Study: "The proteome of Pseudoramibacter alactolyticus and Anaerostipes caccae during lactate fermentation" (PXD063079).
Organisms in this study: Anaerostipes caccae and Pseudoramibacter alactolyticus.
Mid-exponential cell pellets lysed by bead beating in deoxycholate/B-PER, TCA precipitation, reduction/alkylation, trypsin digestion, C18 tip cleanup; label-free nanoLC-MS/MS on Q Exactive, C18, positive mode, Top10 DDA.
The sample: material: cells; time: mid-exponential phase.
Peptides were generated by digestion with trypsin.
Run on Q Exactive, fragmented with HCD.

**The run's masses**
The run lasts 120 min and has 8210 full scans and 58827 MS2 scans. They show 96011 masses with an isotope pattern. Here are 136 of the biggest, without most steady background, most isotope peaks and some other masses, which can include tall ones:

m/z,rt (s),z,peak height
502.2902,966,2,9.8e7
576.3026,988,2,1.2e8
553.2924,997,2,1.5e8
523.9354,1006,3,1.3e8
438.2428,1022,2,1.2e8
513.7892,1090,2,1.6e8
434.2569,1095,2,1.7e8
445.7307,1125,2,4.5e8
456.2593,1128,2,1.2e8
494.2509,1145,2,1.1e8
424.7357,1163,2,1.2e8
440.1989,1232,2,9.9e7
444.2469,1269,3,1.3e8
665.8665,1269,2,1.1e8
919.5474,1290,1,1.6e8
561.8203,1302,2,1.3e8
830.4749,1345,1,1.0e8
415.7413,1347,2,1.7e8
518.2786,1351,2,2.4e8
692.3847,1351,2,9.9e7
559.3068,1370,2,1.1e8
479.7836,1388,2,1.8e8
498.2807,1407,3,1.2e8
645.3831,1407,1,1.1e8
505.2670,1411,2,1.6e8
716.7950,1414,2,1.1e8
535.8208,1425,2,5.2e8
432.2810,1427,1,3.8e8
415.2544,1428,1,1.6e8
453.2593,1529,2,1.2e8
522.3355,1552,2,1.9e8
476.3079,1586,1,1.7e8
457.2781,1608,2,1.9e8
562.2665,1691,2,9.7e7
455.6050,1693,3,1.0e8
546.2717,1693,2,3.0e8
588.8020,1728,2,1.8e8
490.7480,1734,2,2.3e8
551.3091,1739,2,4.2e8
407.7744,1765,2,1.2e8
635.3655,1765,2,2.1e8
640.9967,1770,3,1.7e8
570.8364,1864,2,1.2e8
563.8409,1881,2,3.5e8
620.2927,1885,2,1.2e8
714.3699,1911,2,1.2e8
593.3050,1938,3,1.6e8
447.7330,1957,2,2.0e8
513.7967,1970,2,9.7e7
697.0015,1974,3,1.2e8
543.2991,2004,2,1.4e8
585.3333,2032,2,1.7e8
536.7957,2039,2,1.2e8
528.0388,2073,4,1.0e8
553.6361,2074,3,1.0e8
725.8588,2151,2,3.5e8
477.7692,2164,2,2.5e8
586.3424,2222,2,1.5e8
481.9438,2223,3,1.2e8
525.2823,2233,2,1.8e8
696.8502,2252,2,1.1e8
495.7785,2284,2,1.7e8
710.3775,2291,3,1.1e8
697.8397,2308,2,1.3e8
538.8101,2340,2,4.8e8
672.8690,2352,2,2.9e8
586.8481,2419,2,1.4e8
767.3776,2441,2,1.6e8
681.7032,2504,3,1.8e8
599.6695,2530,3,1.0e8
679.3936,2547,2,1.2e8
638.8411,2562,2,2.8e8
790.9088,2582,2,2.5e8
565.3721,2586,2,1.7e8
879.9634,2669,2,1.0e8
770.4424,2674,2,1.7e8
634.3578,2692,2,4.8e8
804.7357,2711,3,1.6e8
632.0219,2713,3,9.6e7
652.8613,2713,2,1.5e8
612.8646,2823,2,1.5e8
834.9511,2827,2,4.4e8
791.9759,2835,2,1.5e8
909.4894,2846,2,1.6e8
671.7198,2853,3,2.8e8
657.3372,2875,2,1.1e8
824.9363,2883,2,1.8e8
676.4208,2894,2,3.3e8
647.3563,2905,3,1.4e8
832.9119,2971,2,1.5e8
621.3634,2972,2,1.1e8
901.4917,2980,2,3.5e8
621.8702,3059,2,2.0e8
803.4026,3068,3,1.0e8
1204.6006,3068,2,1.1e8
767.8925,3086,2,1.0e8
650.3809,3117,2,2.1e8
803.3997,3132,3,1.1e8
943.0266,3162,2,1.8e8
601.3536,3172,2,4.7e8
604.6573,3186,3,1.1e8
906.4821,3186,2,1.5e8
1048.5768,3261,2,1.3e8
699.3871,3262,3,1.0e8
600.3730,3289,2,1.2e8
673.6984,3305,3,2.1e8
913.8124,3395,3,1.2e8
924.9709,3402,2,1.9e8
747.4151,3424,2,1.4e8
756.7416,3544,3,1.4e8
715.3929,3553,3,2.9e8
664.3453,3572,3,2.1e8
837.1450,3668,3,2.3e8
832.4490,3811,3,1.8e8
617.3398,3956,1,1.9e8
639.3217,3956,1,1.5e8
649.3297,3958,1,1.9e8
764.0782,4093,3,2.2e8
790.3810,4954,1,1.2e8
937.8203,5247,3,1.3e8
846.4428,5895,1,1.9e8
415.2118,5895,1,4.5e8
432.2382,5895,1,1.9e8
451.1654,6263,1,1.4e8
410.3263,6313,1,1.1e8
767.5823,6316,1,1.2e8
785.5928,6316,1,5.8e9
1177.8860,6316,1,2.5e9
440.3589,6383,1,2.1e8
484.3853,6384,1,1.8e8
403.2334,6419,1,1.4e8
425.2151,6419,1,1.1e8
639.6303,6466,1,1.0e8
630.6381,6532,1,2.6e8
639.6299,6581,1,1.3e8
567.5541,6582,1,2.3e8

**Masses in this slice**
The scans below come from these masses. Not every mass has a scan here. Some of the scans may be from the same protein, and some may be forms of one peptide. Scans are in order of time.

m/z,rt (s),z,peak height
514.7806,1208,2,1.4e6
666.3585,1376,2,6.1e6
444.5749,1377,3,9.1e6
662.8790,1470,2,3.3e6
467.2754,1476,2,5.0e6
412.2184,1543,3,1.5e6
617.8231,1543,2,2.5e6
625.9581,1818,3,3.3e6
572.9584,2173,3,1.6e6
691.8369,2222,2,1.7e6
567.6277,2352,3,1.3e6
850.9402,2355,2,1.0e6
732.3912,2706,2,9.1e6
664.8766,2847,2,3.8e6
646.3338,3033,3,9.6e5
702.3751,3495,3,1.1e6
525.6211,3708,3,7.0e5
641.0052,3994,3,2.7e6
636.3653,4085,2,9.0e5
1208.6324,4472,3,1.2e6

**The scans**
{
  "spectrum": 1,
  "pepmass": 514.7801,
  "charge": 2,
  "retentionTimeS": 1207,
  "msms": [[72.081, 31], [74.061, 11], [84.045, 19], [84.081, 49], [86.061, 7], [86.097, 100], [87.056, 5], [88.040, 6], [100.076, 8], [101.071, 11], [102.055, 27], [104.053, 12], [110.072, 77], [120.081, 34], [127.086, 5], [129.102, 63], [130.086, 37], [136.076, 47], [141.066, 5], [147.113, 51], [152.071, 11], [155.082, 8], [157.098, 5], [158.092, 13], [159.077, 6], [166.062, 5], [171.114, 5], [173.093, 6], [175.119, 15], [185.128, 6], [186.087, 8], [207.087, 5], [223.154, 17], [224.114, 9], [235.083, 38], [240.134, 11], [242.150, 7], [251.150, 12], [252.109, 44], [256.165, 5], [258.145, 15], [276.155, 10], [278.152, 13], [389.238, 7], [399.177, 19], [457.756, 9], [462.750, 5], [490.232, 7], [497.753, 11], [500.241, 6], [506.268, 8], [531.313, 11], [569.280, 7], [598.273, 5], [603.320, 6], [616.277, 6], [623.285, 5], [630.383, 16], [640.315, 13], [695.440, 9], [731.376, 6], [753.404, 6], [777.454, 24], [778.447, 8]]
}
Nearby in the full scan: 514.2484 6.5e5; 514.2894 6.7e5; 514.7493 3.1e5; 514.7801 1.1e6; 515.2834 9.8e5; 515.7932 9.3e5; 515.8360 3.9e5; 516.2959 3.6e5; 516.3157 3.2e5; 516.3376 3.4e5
Fragment annotation: 147.11 -> y1 +K | 276.16 -> y2 +E | 389.24 -> y3 +L | 531.31 -> y5 +AA | 630.38 -> y6 +V | 777.45 -> y7 +F | 457.76 -> y8(2+) +H | 252.11 -> b2 +NH | 399.18 -> b3 +F | 569.28 -> b5 +VA | 640.32 -> b6 +A | 753.40 -> b7 +L | 129.10 -> y1-H2O | 130.09 -> y1-NH3 | 258.15 -> y2-H2O | 235.08 -> b2-NH3 | 87.06 -> a1 | 224.11 -> a2 | 506.27 -> prec-NH3(2+) | 171.11 -> int. VA | 185.13 -> int. AL | 242.15 -> int. VAA | 256.17 -> int. AAL | 72.08 -> immonium V | 84.05 -> immonium E-H2O | 84.08 -> immonium K-NH3 | 86.10 -> immonium L/I | 102.06 -> immonium E | 110.07 -> immonium H | 120.08 -> immonium F
Proposed peptide: NHFVAALEK
How sure: secure, 99%

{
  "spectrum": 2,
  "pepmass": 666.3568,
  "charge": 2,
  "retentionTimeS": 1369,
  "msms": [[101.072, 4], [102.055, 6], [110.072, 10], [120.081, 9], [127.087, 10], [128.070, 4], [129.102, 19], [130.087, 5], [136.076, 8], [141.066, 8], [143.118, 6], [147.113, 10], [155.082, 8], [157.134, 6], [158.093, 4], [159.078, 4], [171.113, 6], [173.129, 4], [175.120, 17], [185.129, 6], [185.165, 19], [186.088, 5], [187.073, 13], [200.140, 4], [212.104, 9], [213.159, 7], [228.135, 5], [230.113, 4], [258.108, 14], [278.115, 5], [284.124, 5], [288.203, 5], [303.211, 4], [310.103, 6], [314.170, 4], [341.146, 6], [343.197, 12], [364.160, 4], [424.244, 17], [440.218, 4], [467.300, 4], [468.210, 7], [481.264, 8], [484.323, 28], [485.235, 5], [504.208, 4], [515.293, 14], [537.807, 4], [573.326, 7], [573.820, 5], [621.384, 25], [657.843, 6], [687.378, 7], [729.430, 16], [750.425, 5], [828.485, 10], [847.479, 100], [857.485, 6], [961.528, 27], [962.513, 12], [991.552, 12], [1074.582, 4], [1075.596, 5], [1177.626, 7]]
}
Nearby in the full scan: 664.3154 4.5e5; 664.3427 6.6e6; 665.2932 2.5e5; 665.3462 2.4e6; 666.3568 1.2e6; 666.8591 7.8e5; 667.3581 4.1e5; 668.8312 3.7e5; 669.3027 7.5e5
Fragment annotation: 147.11 -> y1 +K | 303.21 -> y2 +R | 515.29 -> y4 +PD | 729.43 -> y6 +TI | 828.49 -> y7 +V | 991.55 -> y8 +Y | 1177.63 -> y10 +GE | 155.08 -> b2 +GP | 212.10 -> b3 +G | 341.15 -> b4 +E | 504.21 -> b5 +Y | 129.10 -> y1-H2O | 130.09 -> y1-NH3 | 127.09 -> a2 | 657.84 -> prec-NH3(2+) | 284.12 -> int. PGE | 102.06 -> immonium E | 136.08 -> immonium Y
Proposed peptide: GPGEYVTIPDRK
How sure: probable, 90%

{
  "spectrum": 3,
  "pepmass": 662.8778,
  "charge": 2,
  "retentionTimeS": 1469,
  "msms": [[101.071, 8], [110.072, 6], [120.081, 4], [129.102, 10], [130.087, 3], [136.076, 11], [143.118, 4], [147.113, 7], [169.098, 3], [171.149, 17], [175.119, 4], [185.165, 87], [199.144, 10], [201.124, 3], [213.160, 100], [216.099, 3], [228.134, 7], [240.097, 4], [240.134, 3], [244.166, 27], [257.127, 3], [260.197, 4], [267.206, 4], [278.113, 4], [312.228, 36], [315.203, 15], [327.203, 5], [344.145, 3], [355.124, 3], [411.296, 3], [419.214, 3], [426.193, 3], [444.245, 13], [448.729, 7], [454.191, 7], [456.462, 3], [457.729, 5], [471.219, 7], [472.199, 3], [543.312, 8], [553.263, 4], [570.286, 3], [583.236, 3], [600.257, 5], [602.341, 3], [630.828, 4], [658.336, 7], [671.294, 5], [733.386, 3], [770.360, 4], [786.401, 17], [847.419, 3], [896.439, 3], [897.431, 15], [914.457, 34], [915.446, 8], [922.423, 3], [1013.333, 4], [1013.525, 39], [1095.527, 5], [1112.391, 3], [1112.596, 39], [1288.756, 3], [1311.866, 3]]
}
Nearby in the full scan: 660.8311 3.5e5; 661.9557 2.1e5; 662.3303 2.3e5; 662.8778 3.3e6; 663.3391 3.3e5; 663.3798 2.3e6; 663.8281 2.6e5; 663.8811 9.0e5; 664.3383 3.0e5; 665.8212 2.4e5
Fragment annotation: 147.11 -> y1 +K | 244.17 -> y2 +P | 315.20 -> y3 +A | 444.25 -> y4 +E | 543.31 -> y5 +V | 658.34 -> y6 +D | 786.40 -> y7 +Q | 914.46 -> y8 +Q | 457.73 -> y8(2+) | 1013.53 -> y9 +V | 1112.60 -> y10 +V | 213.16 -> b2 +VI | 312.23 -> b3 +V | 411.30 -> b4 +V | 129.10 -> y1-H2O | 130.09 -> y1-NH3 | 896.44 -> y8-H2O | 897.43 -> y8-NH3 | 448.73 -> y8-H2O(2+) | 185.17 -> a2 | 169.10 -> int. AP | 171.15 -> int. VV-CO | 199.14 -> int. VV | 228.13 -> int. VQ | 257.13 -> int. QQ | 327.20 -> int. VVQ | 344.15 -> int. DVE | 471.22 -> int. VQQD | 101.07 -> immonium Q
Proposed peptide: VIVVQQDVEAPK
How sure: secure, 99%

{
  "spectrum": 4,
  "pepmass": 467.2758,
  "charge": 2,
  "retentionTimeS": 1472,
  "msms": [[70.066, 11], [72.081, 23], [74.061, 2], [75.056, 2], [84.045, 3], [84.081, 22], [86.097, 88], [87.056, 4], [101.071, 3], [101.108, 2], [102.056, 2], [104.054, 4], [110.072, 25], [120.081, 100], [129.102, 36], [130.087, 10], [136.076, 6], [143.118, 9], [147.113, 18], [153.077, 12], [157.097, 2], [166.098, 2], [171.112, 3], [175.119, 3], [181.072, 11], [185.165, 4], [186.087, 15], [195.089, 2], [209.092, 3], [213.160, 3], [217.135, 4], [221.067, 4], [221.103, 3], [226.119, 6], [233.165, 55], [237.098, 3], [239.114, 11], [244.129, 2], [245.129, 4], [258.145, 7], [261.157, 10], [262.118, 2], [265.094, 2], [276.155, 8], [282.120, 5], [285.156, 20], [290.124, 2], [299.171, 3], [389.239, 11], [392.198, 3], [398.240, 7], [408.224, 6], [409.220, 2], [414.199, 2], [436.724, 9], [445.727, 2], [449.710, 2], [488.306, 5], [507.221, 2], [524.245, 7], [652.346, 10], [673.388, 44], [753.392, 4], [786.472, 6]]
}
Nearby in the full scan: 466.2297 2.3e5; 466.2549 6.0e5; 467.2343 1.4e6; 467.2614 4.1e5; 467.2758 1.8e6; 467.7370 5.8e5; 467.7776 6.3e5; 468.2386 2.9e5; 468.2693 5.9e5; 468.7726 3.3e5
Fragment annotation: 147.11 -> y1 +K | 276.16 -> y2 +E | 389.24 -> y3 +I | 488.31 -> y4 +V | 673.39 -> y6 +GQ | 786.47 -> y7 +I | 261.16 -> b2 +FI | 129.10 -> y1-H2O | 130.09 -> y1-NH3 | 258.15 -> y2-H2O | 233.17 -> a2 | 143.12 -> int. IG-CO | 171.11 -> int. IG | 185.17 -> int. VI-CO | 186.09 -> int. GQ | 213.16 -> int. VI | 285.16 -> int. GQV | 299.17 -> int. IGQ | 398.24 -> int. IGQV | 72.08 -> immonium V | 84.05 -> immonium E-H2O | 84.08 -> immonium K-NH3 | 86.10 -> immonium L/I | 101.07 -> immonium Q | 101.11 -> immonium K | 102.06 -> immonium E | 120.08 -> immonium F
Proposed peptide: FIGQVIEK
How sure: secure, 99%

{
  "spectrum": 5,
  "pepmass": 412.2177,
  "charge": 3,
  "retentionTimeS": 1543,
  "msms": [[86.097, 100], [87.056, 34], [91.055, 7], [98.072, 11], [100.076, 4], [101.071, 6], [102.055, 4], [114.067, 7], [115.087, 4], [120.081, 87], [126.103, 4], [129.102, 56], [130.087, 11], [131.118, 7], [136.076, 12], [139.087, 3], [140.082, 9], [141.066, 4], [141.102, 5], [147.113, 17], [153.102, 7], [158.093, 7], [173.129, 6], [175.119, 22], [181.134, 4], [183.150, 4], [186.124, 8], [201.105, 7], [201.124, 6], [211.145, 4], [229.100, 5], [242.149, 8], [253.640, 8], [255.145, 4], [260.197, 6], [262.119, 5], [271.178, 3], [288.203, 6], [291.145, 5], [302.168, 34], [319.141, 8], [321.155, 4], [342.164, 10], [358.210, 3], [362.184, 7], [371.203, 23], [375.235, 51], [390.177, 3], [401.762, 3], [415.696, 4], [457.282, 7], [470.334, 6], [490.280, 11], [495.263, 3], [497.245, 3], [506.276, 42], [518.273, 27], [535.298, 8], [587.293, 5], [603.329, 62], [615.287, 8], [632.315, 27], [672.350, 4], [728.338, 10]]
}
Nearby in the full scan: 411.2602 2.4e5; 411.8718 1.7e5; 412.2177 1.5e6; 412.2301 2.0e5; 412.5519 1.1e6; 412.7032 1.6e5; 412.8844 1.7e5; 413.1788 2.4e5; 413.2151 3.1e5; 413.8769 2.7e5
Fragment annotation: 175.12 -> y1 +R | 288.20 -> y2 +I | 375.24 -> y3 +S | 506.28 -> y4 +M | 253.64 -> y4(2+) | 603.33 -> y5 +P | 302.17 -> y5(2+) | 371.20 -> b5 | 518.27 -> b6 +F | 632.32 -> b7 +N | 158.09 -> y1-NH3 | 271.18 -> y2-NH3 | 358.21 -> y3-NH3 | 120.08 -> b3-H2O(2+) | 615.29 -> b7-NH3 | 490.28 -> a6 | 173.13 -> int. SI-CO | 201.11 -> int. PM-CO | 201.12 -> int. SI | 229.10 -> int. PM | 262.12 -> int. FN | 319.14 -> int. GFN | 86.10 -> immonium L/I | 87.06 -> immonium N
Proposed peptide: KAGGGFNPMSIR
How sure: secure, 99%

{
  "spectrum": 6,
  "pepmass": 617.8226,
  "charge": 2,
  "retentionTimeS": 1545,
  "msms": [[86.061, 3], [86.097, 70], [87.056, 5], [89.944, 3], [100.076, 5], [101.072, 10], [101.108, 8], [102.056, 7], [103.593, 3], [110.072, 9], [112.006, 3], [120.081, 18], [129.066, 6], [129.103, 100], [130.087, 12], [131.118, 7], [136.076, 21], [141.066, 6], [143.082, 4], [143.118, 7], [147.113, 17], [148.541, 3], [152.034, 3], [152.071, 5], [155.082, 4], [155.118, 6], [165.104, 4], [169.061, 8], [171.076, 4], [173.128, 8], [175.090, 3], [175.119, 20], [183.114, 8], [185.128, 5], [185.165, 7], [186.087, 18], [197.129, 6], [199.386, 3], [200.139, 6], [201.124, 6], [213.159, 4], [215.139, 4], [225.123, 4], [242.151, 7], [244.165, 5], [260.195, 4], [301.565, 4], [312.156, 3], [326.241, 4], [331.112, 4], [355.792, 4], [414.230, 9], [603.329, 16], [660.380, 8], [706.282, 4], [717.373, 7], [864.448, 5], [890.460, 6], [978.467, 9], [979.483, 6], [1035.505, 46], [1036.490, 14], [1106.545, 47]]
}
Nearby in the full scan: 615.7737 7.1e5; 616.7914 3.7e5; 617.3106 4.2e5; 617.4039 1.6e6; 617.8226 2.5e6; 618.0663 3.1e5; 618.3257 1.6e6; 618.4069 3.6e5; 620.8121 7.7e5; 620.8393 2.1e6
Fragment annotation: 175.12 -> y1 +R | 603.33 -> y5 | 717.37 -> y6 +N | 864.45 -> y7 +F | 1035.51 -> y10 +GGG | 1106.55 -> y11 +A | 200.14 -> b2 +KA | 183.11 -> b2-NH3 | 101.11 -> a1 | 186.09 -> int. AGG | 86.10 -> immonium L/I | 87.06 -> immonium N | 120.08 -> immonium F
Proposed peptide: KAGGGFNPMSIR
How sure: secure, 99%

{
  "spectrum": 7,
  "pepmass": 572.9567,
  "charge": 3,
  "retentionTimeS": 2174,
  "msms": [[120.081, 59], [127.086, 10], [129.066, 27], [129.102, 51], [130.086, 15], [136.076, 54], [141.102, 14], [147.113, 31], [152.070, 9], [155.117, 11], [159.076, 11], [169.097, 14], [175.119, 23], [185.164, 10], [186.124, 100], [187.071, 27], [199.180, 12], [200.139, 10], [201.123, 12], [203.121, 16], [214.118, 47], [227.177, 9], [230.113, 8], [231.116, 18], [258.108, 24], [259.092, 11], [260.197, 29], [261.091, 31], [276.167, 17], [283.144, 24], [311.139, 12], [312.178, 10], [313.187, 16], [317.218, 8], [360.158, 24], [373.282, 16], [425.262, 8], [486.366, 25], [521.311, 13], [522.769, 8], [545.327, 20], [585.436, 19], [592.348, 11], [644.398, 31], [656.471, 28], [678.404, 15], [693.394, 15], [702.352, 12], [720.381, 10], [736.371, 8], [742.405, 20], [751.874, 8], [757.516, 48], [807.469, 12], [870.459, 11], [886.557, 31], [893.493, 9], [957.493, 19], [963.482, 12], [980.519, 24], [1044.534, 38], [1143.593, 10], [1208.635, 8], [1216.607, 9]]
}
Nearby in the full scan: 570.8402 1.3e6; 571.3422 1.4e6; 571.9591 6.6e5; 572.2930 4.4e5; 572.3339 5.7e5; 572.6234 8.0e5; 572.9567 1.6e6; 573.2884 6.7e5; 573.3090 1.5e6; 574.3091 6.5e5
Fragment annotation: 175.12 -> y1 +R | 312.18 -> y2 +H | 425.26 -> y3 +L | 742.41 -> y6 +GLM(ox) | 870.46 -> y7 +Q | 957.49 -> y8 +S | 1044.53 -> y9 +S | 522.77 -> y9(2+) | 1143.59 -> y10 +V | 751.87 -> y13(2+) +VME | 214.12 -> b2 +NV | 313.19 -> b3 +V | 678.40 -> y6-CH4SO | 893.49 -> y8-CH4SO | 1208.64 -> y11-CH4SO | 186.12 -> a2 | 360.16 -> int. VME
Proposed peptide: NVVMEVSSQGLM(ox)LHR at M+1
How sure: secure, 99%

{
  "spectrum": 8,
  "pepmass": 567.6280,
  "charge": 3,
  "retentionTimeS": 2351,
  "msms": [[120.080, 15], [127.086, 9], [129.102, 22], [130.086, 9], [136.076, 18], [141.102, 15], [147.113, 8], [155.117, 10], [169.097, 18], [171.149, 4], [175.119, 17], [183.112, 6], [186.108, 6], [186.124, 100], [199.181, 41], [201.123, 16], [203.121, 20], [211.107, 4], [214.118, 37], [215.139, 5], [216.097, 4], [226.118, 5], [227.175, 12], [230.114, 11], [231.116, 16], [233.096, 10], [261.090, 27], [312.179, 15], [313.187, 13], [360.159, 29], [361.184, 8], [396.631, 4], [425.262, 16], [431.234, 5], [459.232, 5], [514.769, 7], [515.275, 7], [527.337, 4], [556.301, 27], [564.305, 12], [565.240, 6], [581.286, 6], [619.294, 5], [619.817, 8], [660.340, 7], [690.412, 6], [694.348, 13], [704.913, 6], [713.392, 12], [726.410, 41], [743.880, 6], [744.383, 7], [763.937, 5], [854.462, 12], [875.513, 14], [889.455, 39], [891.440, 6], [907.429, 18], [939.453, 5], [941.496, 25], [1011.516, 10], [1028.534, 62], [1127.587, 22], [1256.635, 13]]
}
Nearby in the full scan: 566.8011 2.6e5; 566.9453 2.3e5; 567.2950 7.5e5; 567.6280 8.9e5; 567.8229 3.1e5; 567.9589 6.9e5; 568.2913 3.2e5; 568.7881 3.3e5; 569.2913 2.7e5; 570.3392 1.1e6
Fragment annotation: 175.12 -> y1 +R | 312.18 -> y2 +H | 425.26 -> y3 +L | 556.30 -> y4 +M | 726.41 -> y6 +GL | 854.46 -> y7 +Q | 941.50 -> y8 +S | 1028.53 -> y9 +S | 514.77 -> y9(2+) | 1127.59 -> y10 +V | 564.31 -> y10(2+) | 1256.64 -> y11 +E | 694.35 -> y12(2+) +M | 743.88 -> y13(2+) +V | 214.12 -> b2 +NV | 313.19 -> b3 +V | 1011.52 -> y9-NH3 | 619.82 -> y11-H2O(2+) | 186.12 -> a2 | 203.12 -> int. VM-CO | 216.10 -> int. SQ | 231.12 -> int. VM | 233.10 -> int. ME-CO | 261.09 -> int. ME | 360.16 -> int. VME | 515.28 -> y9(2+) M+1 | 744.38 -> y13(2+) M+1
Proposed peptide: NVVMEVSSQGLMLHR at M+1
How sure: secure, 99%

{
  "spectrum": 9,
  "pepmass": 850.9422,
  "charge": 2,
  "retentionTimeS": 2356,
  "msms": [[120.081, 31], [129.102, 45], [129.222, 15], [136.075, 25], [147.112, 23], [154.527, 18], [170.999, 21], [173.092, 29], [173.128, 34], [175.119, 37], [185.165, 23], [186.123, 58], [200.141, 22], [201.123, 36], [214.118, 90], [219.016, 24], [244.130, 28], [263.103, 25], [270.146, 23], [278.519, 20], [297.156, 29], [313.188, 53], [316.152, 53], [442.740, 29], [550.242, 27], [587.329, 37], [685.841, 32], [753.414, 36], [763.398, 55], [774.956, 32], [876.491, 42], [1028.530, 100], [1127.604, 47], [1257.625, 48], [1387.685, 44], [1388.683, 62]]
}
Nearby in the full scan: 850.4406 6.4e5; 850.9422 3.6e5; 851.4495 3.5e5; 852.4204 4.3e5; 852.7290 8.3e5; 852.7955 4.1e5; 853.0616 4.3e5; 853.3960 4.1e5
Fragment annotation: 175.12 -> y1 +R | 1028.53 -> y9 | 1127.60 -> y10 +V | 1387.69 -> y12 +ME | 214.12 -> b2 +NV | 313.19 -> b3 +V | 1388.68 -> b13 | 685.84 -> y12-NH3(2+) | 186.12 -> a2 | 316.15 -> int. EVS
Proposed peptide: NVVMEVSSQGLMLHR at M+1
How sure: probable, 85%

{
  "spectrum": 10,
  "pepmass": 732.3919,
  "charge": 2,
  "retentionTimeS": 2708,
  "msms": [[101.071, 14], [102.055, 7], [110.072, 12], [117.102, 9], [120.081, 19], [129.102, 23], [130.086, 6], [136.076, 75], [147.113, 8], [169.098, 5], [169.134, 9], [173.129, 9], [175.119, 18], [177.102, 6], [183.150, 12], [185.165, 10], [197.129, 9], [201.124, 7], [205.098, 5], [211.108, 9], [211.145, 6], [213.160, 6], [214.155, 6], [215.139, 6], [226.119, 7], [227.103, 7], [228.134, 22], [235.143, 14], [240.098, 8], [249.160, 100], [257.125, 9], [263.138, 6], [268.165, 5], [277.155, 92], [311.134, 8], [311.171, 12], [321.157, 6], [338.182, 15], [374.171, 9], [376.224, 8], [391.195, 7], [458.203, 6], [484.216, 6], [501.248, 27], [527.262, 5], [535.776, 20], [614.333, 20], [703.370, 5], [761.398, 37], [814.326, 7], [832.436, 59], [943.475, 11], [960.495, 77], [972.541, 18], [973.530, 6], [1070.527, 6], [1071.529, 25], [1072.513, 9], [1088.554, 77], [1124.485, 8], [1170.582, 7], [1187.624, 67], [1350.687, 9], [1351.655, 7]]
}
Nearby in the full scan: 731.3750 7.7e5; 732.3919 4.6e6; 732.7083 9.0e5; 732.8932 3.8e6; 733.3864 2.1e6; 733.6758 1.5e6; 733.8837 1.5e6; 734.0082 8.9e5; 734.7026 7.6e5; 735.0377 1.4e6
Fragment annotation: 175.12 -> y1 +R | 338.18 -> y2 +Y | 501.25 -> y3 +Y | 614.33 -> y4 +L | 761.40 -> y5 +F | 832.44 -> y6 +A | 960.50 -> y7 +Q | 1088.55 -> y8 +Q | 1187.62 -> y9 +V | 1350.69 -> y10 +Y | 277.16 -> b2 +IY | 376.22 -> b3 +V | 321.16 -> y2-NH3 | 484.22 -> y3-NH3 | 943.48 -> y7-NH3 | 1071.53 -> y8-NH3 | 249.16 -> a2 | 228.13 -> int. VQ | 235.14 -> int. YV-CO | 257.13 -> int. QQ | 263.14 -> int. YV | 391.20 -> int. YVQ | 101.07 -> immonium Q | 120.08 -> immonium F | 136.08 -> immonium Y
Proposed peptide: IYVQQAFLYYR
How sure: secure, 99%

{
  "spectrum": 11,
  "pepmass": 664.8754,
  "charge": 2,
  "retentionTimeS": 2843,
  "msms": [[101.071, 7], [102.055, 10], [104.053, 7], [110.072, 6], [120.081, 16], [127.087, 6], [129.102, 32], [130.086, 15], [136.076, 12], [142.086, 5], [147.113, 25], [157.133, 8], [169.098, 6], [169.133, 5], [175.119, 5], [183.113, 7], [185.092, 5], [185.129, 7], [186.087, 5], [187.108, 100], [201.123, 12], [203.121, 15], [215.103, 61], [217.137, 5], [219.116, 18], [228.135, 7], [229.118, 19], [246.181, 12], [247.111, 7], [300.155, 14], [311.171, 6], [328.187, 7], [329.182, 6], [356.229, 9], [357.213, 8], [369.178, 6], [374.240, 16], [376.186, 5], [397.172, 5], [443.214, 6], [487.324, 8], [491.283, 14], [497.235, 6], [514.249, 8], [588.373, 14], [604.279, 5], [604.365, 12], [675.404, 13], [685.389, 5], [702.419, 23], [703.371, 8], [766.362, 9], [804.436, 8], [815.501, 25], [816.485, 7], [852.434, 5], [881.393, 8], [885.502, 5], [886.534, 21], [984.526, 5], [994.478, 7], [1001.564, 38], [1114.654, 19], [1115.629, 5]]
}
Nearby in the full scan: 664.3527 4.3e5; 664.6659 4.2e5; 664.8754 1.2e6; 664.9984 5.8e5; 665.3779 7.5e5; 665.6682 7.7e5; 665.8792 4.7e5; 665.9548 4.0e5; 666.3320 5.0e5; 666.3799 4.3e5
Fragment annotation: 147.11 -> y1 +K | 246.18 -> y2 +V | 374.24 -> y3 +Q | 487.32 -> y4 +I | 588.37 -> y5 +T | 702.42 -> y6 +N | 815.50 -> y7 +L | 886.53 -> y8 +A | 1001.56 -> y9 +D | 1114.65 -> y10 +L | 215.10 -> b2 +DV | 328.19 -> b3 +L | 443.21 -> b4 +D | 514.25 -> b5 +A | 129.10 -> y1-H2O | 130.09 -> y1-NH3 | 356.23 -> y3-H2O | 357.21 -> y3-NH3 | 685.39 -> y6-NH3 | 187.11 -> a2 | 157.13 -> int. AL-CO | 185.13 -> int. AL | 201.12 -> int. LD-CO | 228.14 -> int. LN | 229.12 -> int. LD | 300.16 -> int. LDA | 311.17 -> int. LNT-H2O | 329.18 -> int. LNT | 101.07 -> immonium Q
Proposed peptide: DVLDALNTIQVK
How sure: secure, 99%

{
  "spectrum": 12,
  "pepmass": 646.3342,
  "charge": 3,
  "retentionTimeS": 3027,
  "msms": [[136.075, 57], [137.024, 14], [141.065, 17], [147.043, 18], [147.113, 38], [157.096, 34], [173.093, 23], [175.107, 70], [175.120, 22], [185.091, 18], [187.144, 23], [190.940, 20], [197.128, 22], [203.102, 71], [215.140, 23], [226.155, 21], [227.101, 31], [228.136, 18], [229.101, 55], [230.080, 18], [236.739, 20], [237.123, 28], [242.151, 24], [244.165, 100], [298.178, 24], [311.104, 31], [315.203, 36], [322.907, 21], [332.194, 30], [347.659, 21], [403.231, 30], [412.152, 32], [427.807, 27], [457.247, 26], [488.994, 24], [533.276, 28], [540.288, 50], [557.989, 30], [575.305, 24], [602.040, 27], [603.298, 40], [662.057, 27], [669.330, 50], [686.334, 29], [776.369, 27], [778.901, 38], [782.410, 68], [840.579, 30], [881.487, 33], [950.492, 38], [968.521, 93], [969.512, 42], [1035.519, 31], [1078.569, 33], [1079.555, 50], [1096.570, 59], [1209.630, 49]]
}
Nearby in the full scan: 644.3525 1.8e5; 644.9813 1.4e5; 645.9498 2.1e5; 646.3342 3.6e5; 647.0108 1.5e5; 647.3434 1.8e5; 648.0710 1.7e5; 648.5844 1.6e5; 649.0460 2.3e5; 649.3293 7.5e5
Fragment annotation: 147.11 -> y1 +K | 332.19 -> y3 +GQ | 403.23 -> y4 +A | 540.29 -> y5 +H | 669.33 -> y6 +E | 782.41 -> y7 +L | 881.49 -> y8 +V | 968.52 -> y9 +S | 1096.57 -> y10 +Q | 203.10 -> b2 +TT | 950.49 -> y9-H2O | 1078.57 -> y10-H2O | 1079.56 -> y10-NH3 | 185.09 -> b2-H2O | 298.18 -> b3-H2O | 175.11 -> a2 | 187.14 -> int. TI-CO | 197.13 -> int. TI-H2O | 215.14 -> int. TI | 242.15 -> int. IQ | 311.10 -> int. YM(ox) | 412.15 -> int. TYM(ox) | 136.08 -> immonium Y
Proposed peptide: TTITYM(ox)IQSVLEHAGQK at M+1
How sure: secure, 99%

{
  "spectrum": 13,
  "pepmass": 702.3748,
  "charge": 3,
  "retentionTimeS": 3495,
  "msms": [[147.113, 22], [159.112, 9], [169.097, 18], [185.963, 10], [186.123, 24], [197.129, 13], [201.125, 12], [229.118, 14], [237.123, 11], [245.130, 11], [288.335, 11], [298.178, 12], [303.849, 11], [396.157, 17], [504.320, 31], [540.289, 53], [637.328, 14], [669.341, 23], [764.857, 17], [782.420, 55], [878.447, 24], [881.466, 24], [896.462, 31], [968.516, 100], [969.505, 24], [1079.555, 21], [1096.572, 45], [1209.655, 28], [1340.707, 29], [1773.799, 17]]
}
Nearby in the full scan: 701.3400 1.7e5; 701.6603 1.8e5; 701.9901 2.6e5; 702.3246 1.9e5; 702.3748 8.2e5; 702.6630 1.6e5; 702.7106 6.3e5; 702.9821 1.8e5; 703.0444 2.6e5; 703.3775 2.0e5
Fragment annotation: 147.11 -> y1 +K | 540.29 -> y5 | 669.34 -> y6 +E | 782.42 -> y7 +L | 968.52 -> y9 +SV | 1096.57 -> y10 +Q | 1209.66 -> y11 +I | 1340.71 -> y12 +M | 186.12 -> b2 +GK | 896.46 -> b8 | 1079.56 -> y10-NH3 | 169.10 -> b2-NH3 | 878.45 -> b8-H2O | 245.13 -> int. MI | 396.16 -> int. TYM
Proposed peptide: GKTTITYMIQSVLEHAGQK
How sure: secure, 99%

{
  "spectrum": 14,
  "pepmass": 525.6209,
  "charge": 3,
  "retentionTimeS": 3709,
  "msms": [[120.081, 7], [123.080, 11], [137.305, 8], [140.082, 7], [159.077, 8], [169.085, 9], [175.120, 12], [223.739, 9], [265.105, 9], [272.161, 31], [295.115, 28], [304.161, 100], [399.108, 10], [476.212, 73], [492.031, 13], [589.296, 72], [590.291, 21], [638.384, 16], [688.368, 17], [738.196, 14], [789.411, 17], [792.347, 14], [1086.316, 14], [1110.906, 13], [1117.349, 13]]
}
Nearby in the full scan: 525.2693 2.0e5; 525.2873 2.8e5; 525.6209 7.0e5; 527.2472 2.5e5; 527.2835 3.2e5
Fragment annotation: 175.12 -> y1 +R | 304.16 -> y2 +E | 476.21 -> y4 +GD | 589.30 -> y5 +I | 688.37 -> y6 +V | 789.41 -> y7 +T | 159.08 -> b2 +TG | 272.16 -> b3 +L | 638.38 -> b7-H2O
Proposed peptide: TGLIGTIETVIGDER at M+1
How sure: secure, 99%

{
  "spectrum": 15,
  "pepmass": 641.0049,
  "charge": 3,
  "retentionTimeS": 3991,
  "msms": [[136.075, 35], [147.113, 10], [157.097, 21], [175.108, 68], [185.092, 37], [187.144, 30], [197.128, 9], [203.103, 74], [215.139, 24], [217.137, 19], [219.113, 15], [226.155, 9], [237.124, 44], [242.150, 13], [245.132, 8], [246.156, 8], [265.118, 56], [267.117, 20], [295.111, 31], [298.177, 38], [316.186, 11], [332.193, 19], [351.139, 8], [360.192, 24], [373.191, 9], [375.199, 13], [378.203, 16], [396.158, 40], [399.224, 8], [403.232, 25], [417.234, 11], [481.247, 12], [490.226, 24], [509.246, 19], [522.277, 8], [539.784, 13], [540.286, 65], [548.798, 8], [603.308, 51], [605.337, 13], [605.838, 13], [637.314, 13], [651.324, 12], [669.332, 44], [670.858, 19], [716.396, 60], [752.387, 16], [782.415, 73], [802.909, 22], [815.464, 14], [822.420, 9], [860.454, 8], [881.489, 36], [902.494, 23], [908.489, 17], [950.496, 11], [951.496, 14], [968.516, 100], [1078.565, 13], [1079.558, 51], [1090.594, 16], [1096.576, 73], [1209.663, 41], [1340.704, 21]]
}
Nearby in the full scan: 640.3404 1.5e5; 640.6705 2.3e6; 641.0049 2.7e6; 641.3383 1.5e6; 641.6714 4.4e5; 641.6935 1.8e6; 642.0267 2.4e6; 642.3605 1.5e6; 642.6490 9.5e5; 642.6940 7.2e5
Fragment annotation: 147.11 -> y1 +K | 332.19 -> y3 +GQ | 403.23 -> y4 +A | 540.29 -> y5 +H | 669.33 -> y6 +E | 782.42 -> y7 +L | 881.49 -> y8 +V | 968.52 -> y9 +S | 1096.58 -> y10 +Q | 548.80 -> y10(2+) | 1209.66 -> y11 +I | 605.34 -> y11(2+) | 1340.70 -> y12 +M | 670.86 -> y12(2+) | 752.39 -> y13(2+) +Y | 802.91 -> y14(2+) +T | 203.10 -> b2 +TT | 316.19 -> b3 +I | 417.23 -> b4 +T | 651.32 -> y6-H2O | 950.50 -> y9-H2O | 951.50 -> y9-NH3 | 1078.57 -> y10-H2O | 1079.56 -> y10-NH3 | 539.78 -> y10-H2O(2+) | 185.09 -> b2-H2O | 298.18 -> b3-H2O | 399.22 -> b4-H2O | 175.11 -> a2 | 187.14 -> int. TI-CO | 197.13 -> int. TI-H2O | 215.14 -> int. TI | 217.14 -> int. MI-CO | 237.12 -> int. TY-CO | 242.15 -> int. IQ | 245.13 -> int. MI | 265.12 -> int. TY | 267.12 -> int. YM-CO | 295.11 -> int. YM | 360.19 -> int. ITY-H2O | 373.19 -> int. MIQ | 378.20 -> int. ITY | 396.16 -> int. TYM | 509.25 -> int. ITYM | 136.08 -> immonium Y | 605.84 -> y11(2+) M+1
Proposed peptide: TTITYMIQSVLEHAGQK at M+1
How sure: secure, 99%

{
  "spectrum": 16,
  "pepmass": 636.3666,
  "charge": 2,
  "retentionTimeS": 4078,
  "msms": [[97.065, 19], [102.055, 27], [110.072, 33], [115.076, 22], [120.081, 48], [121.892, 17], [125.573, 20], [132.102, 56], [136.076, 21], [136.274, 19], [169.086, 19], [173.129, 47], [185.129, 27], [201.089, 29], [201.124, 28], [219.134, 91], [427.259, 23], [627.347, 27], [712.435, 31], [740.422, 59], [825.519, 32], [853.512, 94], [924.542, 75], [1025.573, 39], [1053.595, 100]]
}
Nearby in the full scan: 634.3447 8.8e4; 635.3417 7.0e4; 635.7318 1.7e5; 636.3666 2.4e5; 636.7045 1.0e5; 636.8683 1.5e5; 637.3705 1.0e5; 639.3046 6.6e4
Fragment annotation: 132.10 -> y1 +I | 219.13 -> y2 +S | 627.35 -> b5 | 740.42 -> b6 +I | 853.51 -> b7 +I | 427.26 -> b7(2+) | 924.54 -> b8 +A | 1053.60 -> b9 +E | 201.12 -> a2 | 712.44 -> a6 | 825.52 -> a7 | 185.13 -> int. IA | 201.09 -> int. AE | 102.06 -> immonium E
Proposed peptide: DLIREIIAESI
How sure: secure, 99%

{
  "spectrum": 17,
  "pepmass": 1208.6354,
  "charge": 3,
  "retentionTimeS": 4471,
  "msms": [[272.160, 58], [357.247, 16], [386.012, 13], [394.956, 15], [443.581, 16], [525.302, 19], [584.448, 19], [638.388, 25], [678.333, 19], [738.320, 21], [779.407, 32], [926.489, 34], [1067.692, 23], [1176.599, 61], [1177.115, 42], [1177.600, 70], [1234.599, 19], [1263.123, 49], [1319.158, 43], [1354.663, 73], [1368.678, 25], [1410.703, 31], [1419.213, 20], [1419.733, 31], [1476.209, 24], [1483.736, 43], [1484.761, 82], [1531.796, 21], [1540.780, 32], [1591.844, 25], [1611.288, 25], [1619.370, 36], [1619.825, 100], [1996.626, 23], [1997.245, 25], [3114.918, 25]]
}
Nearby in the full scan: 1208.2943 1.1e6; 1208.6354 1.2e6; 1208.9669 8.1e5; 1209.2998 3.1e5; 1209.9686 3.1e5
Fragment annotation: 779.41 -> y6 | 1354.66 -> y11 | 1176.60 -> y20(2+) | 1319.16 -> y23(2+) +IGD | 1368.68 -> y24(2+) +V | 1419.21 -> y25(2+) +T | 1483.74 -> y26(2+) +E | 272.16 -> b3 +TGL | 1410.70 -> y25-NH3(2+) | 525.30 -> b6-H2O | 638.39 -> b7-H2O
Proposed peptide: TGLIGTIETVIGDERIPSVNTTPESYVIQESFR at M+2
How sure: probable, 90%

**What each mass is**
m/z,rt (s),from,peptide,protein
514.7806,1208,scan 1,NHFVAALEK,Uncharacterized protein (B0MHC5)
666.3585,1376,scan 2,GPGEYVTIPDRK,murE
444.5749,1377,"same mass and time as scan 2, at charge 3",GPGEYVTIPDRK,murE
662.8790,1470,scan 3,VIVVQQDVEAPK,murE
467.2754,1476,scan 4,FIGQVIEK,murE
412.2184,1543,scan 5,KAGGGFNPMSIR,Uncharacterized protein (B0MHC5)
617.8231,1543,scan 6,KAGGGFNPMSIR,Uncharacterized protein (B0MHC5)
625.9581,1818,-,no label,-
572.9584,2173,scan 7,NVVMEVSSQGLM(ox)LHR at M+1,murE
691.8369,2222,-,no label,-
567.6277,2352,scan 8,NVVMEVSSQGLMLHR at M+1,murE
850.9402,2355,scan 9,NVVMEVSSQGLMLHR at M+1,murE
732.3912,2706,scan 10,IYVQQAFLYYR,Uncharacterized protein (B0MHC5)
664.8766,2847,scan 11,DVLDALNTIQVK,murE
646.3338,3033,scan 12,TTITYM(ox)IQSVLEHAGQK at M+1,murE
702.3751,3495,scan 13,GKTTITYMIQSVLEHAGQK,murE
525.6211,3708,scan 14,TGLIGTIETVIGDER at M+1,murE
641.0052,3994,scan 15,TTITYMIQSVLEHAGQK at M+1,murE
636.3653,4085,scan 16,DLIREIIAESI,murE
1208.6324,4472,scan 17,TGLIGTIETVIGDERIPSVNTTPESYVIQESFR at M+2,murE

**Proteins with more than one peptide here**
- Scans 1, 5, 6 and 10: 3 peptides of Uncharacterized protein (ANACAC_02887, B0MHC5, Anaerostipes caccae). These scans cover residues 44-52 and 113-135 of its 204 residues.
- Scans 2, 3, 4, 7, 8, 9, 11, 12, 13, 14, 15, 16 and 17: 10 peptides of UDP-N-acetylmuramoyl-L-alanyl-D-glutamate--2,6-diaminopimelate ligase (murE, B0ME97, Anaerostipes caccae). These scans cover residues 52-59, 63-74, 113-164, 173-187, 319-330, 425-436 and 476-486 of its 486 residues.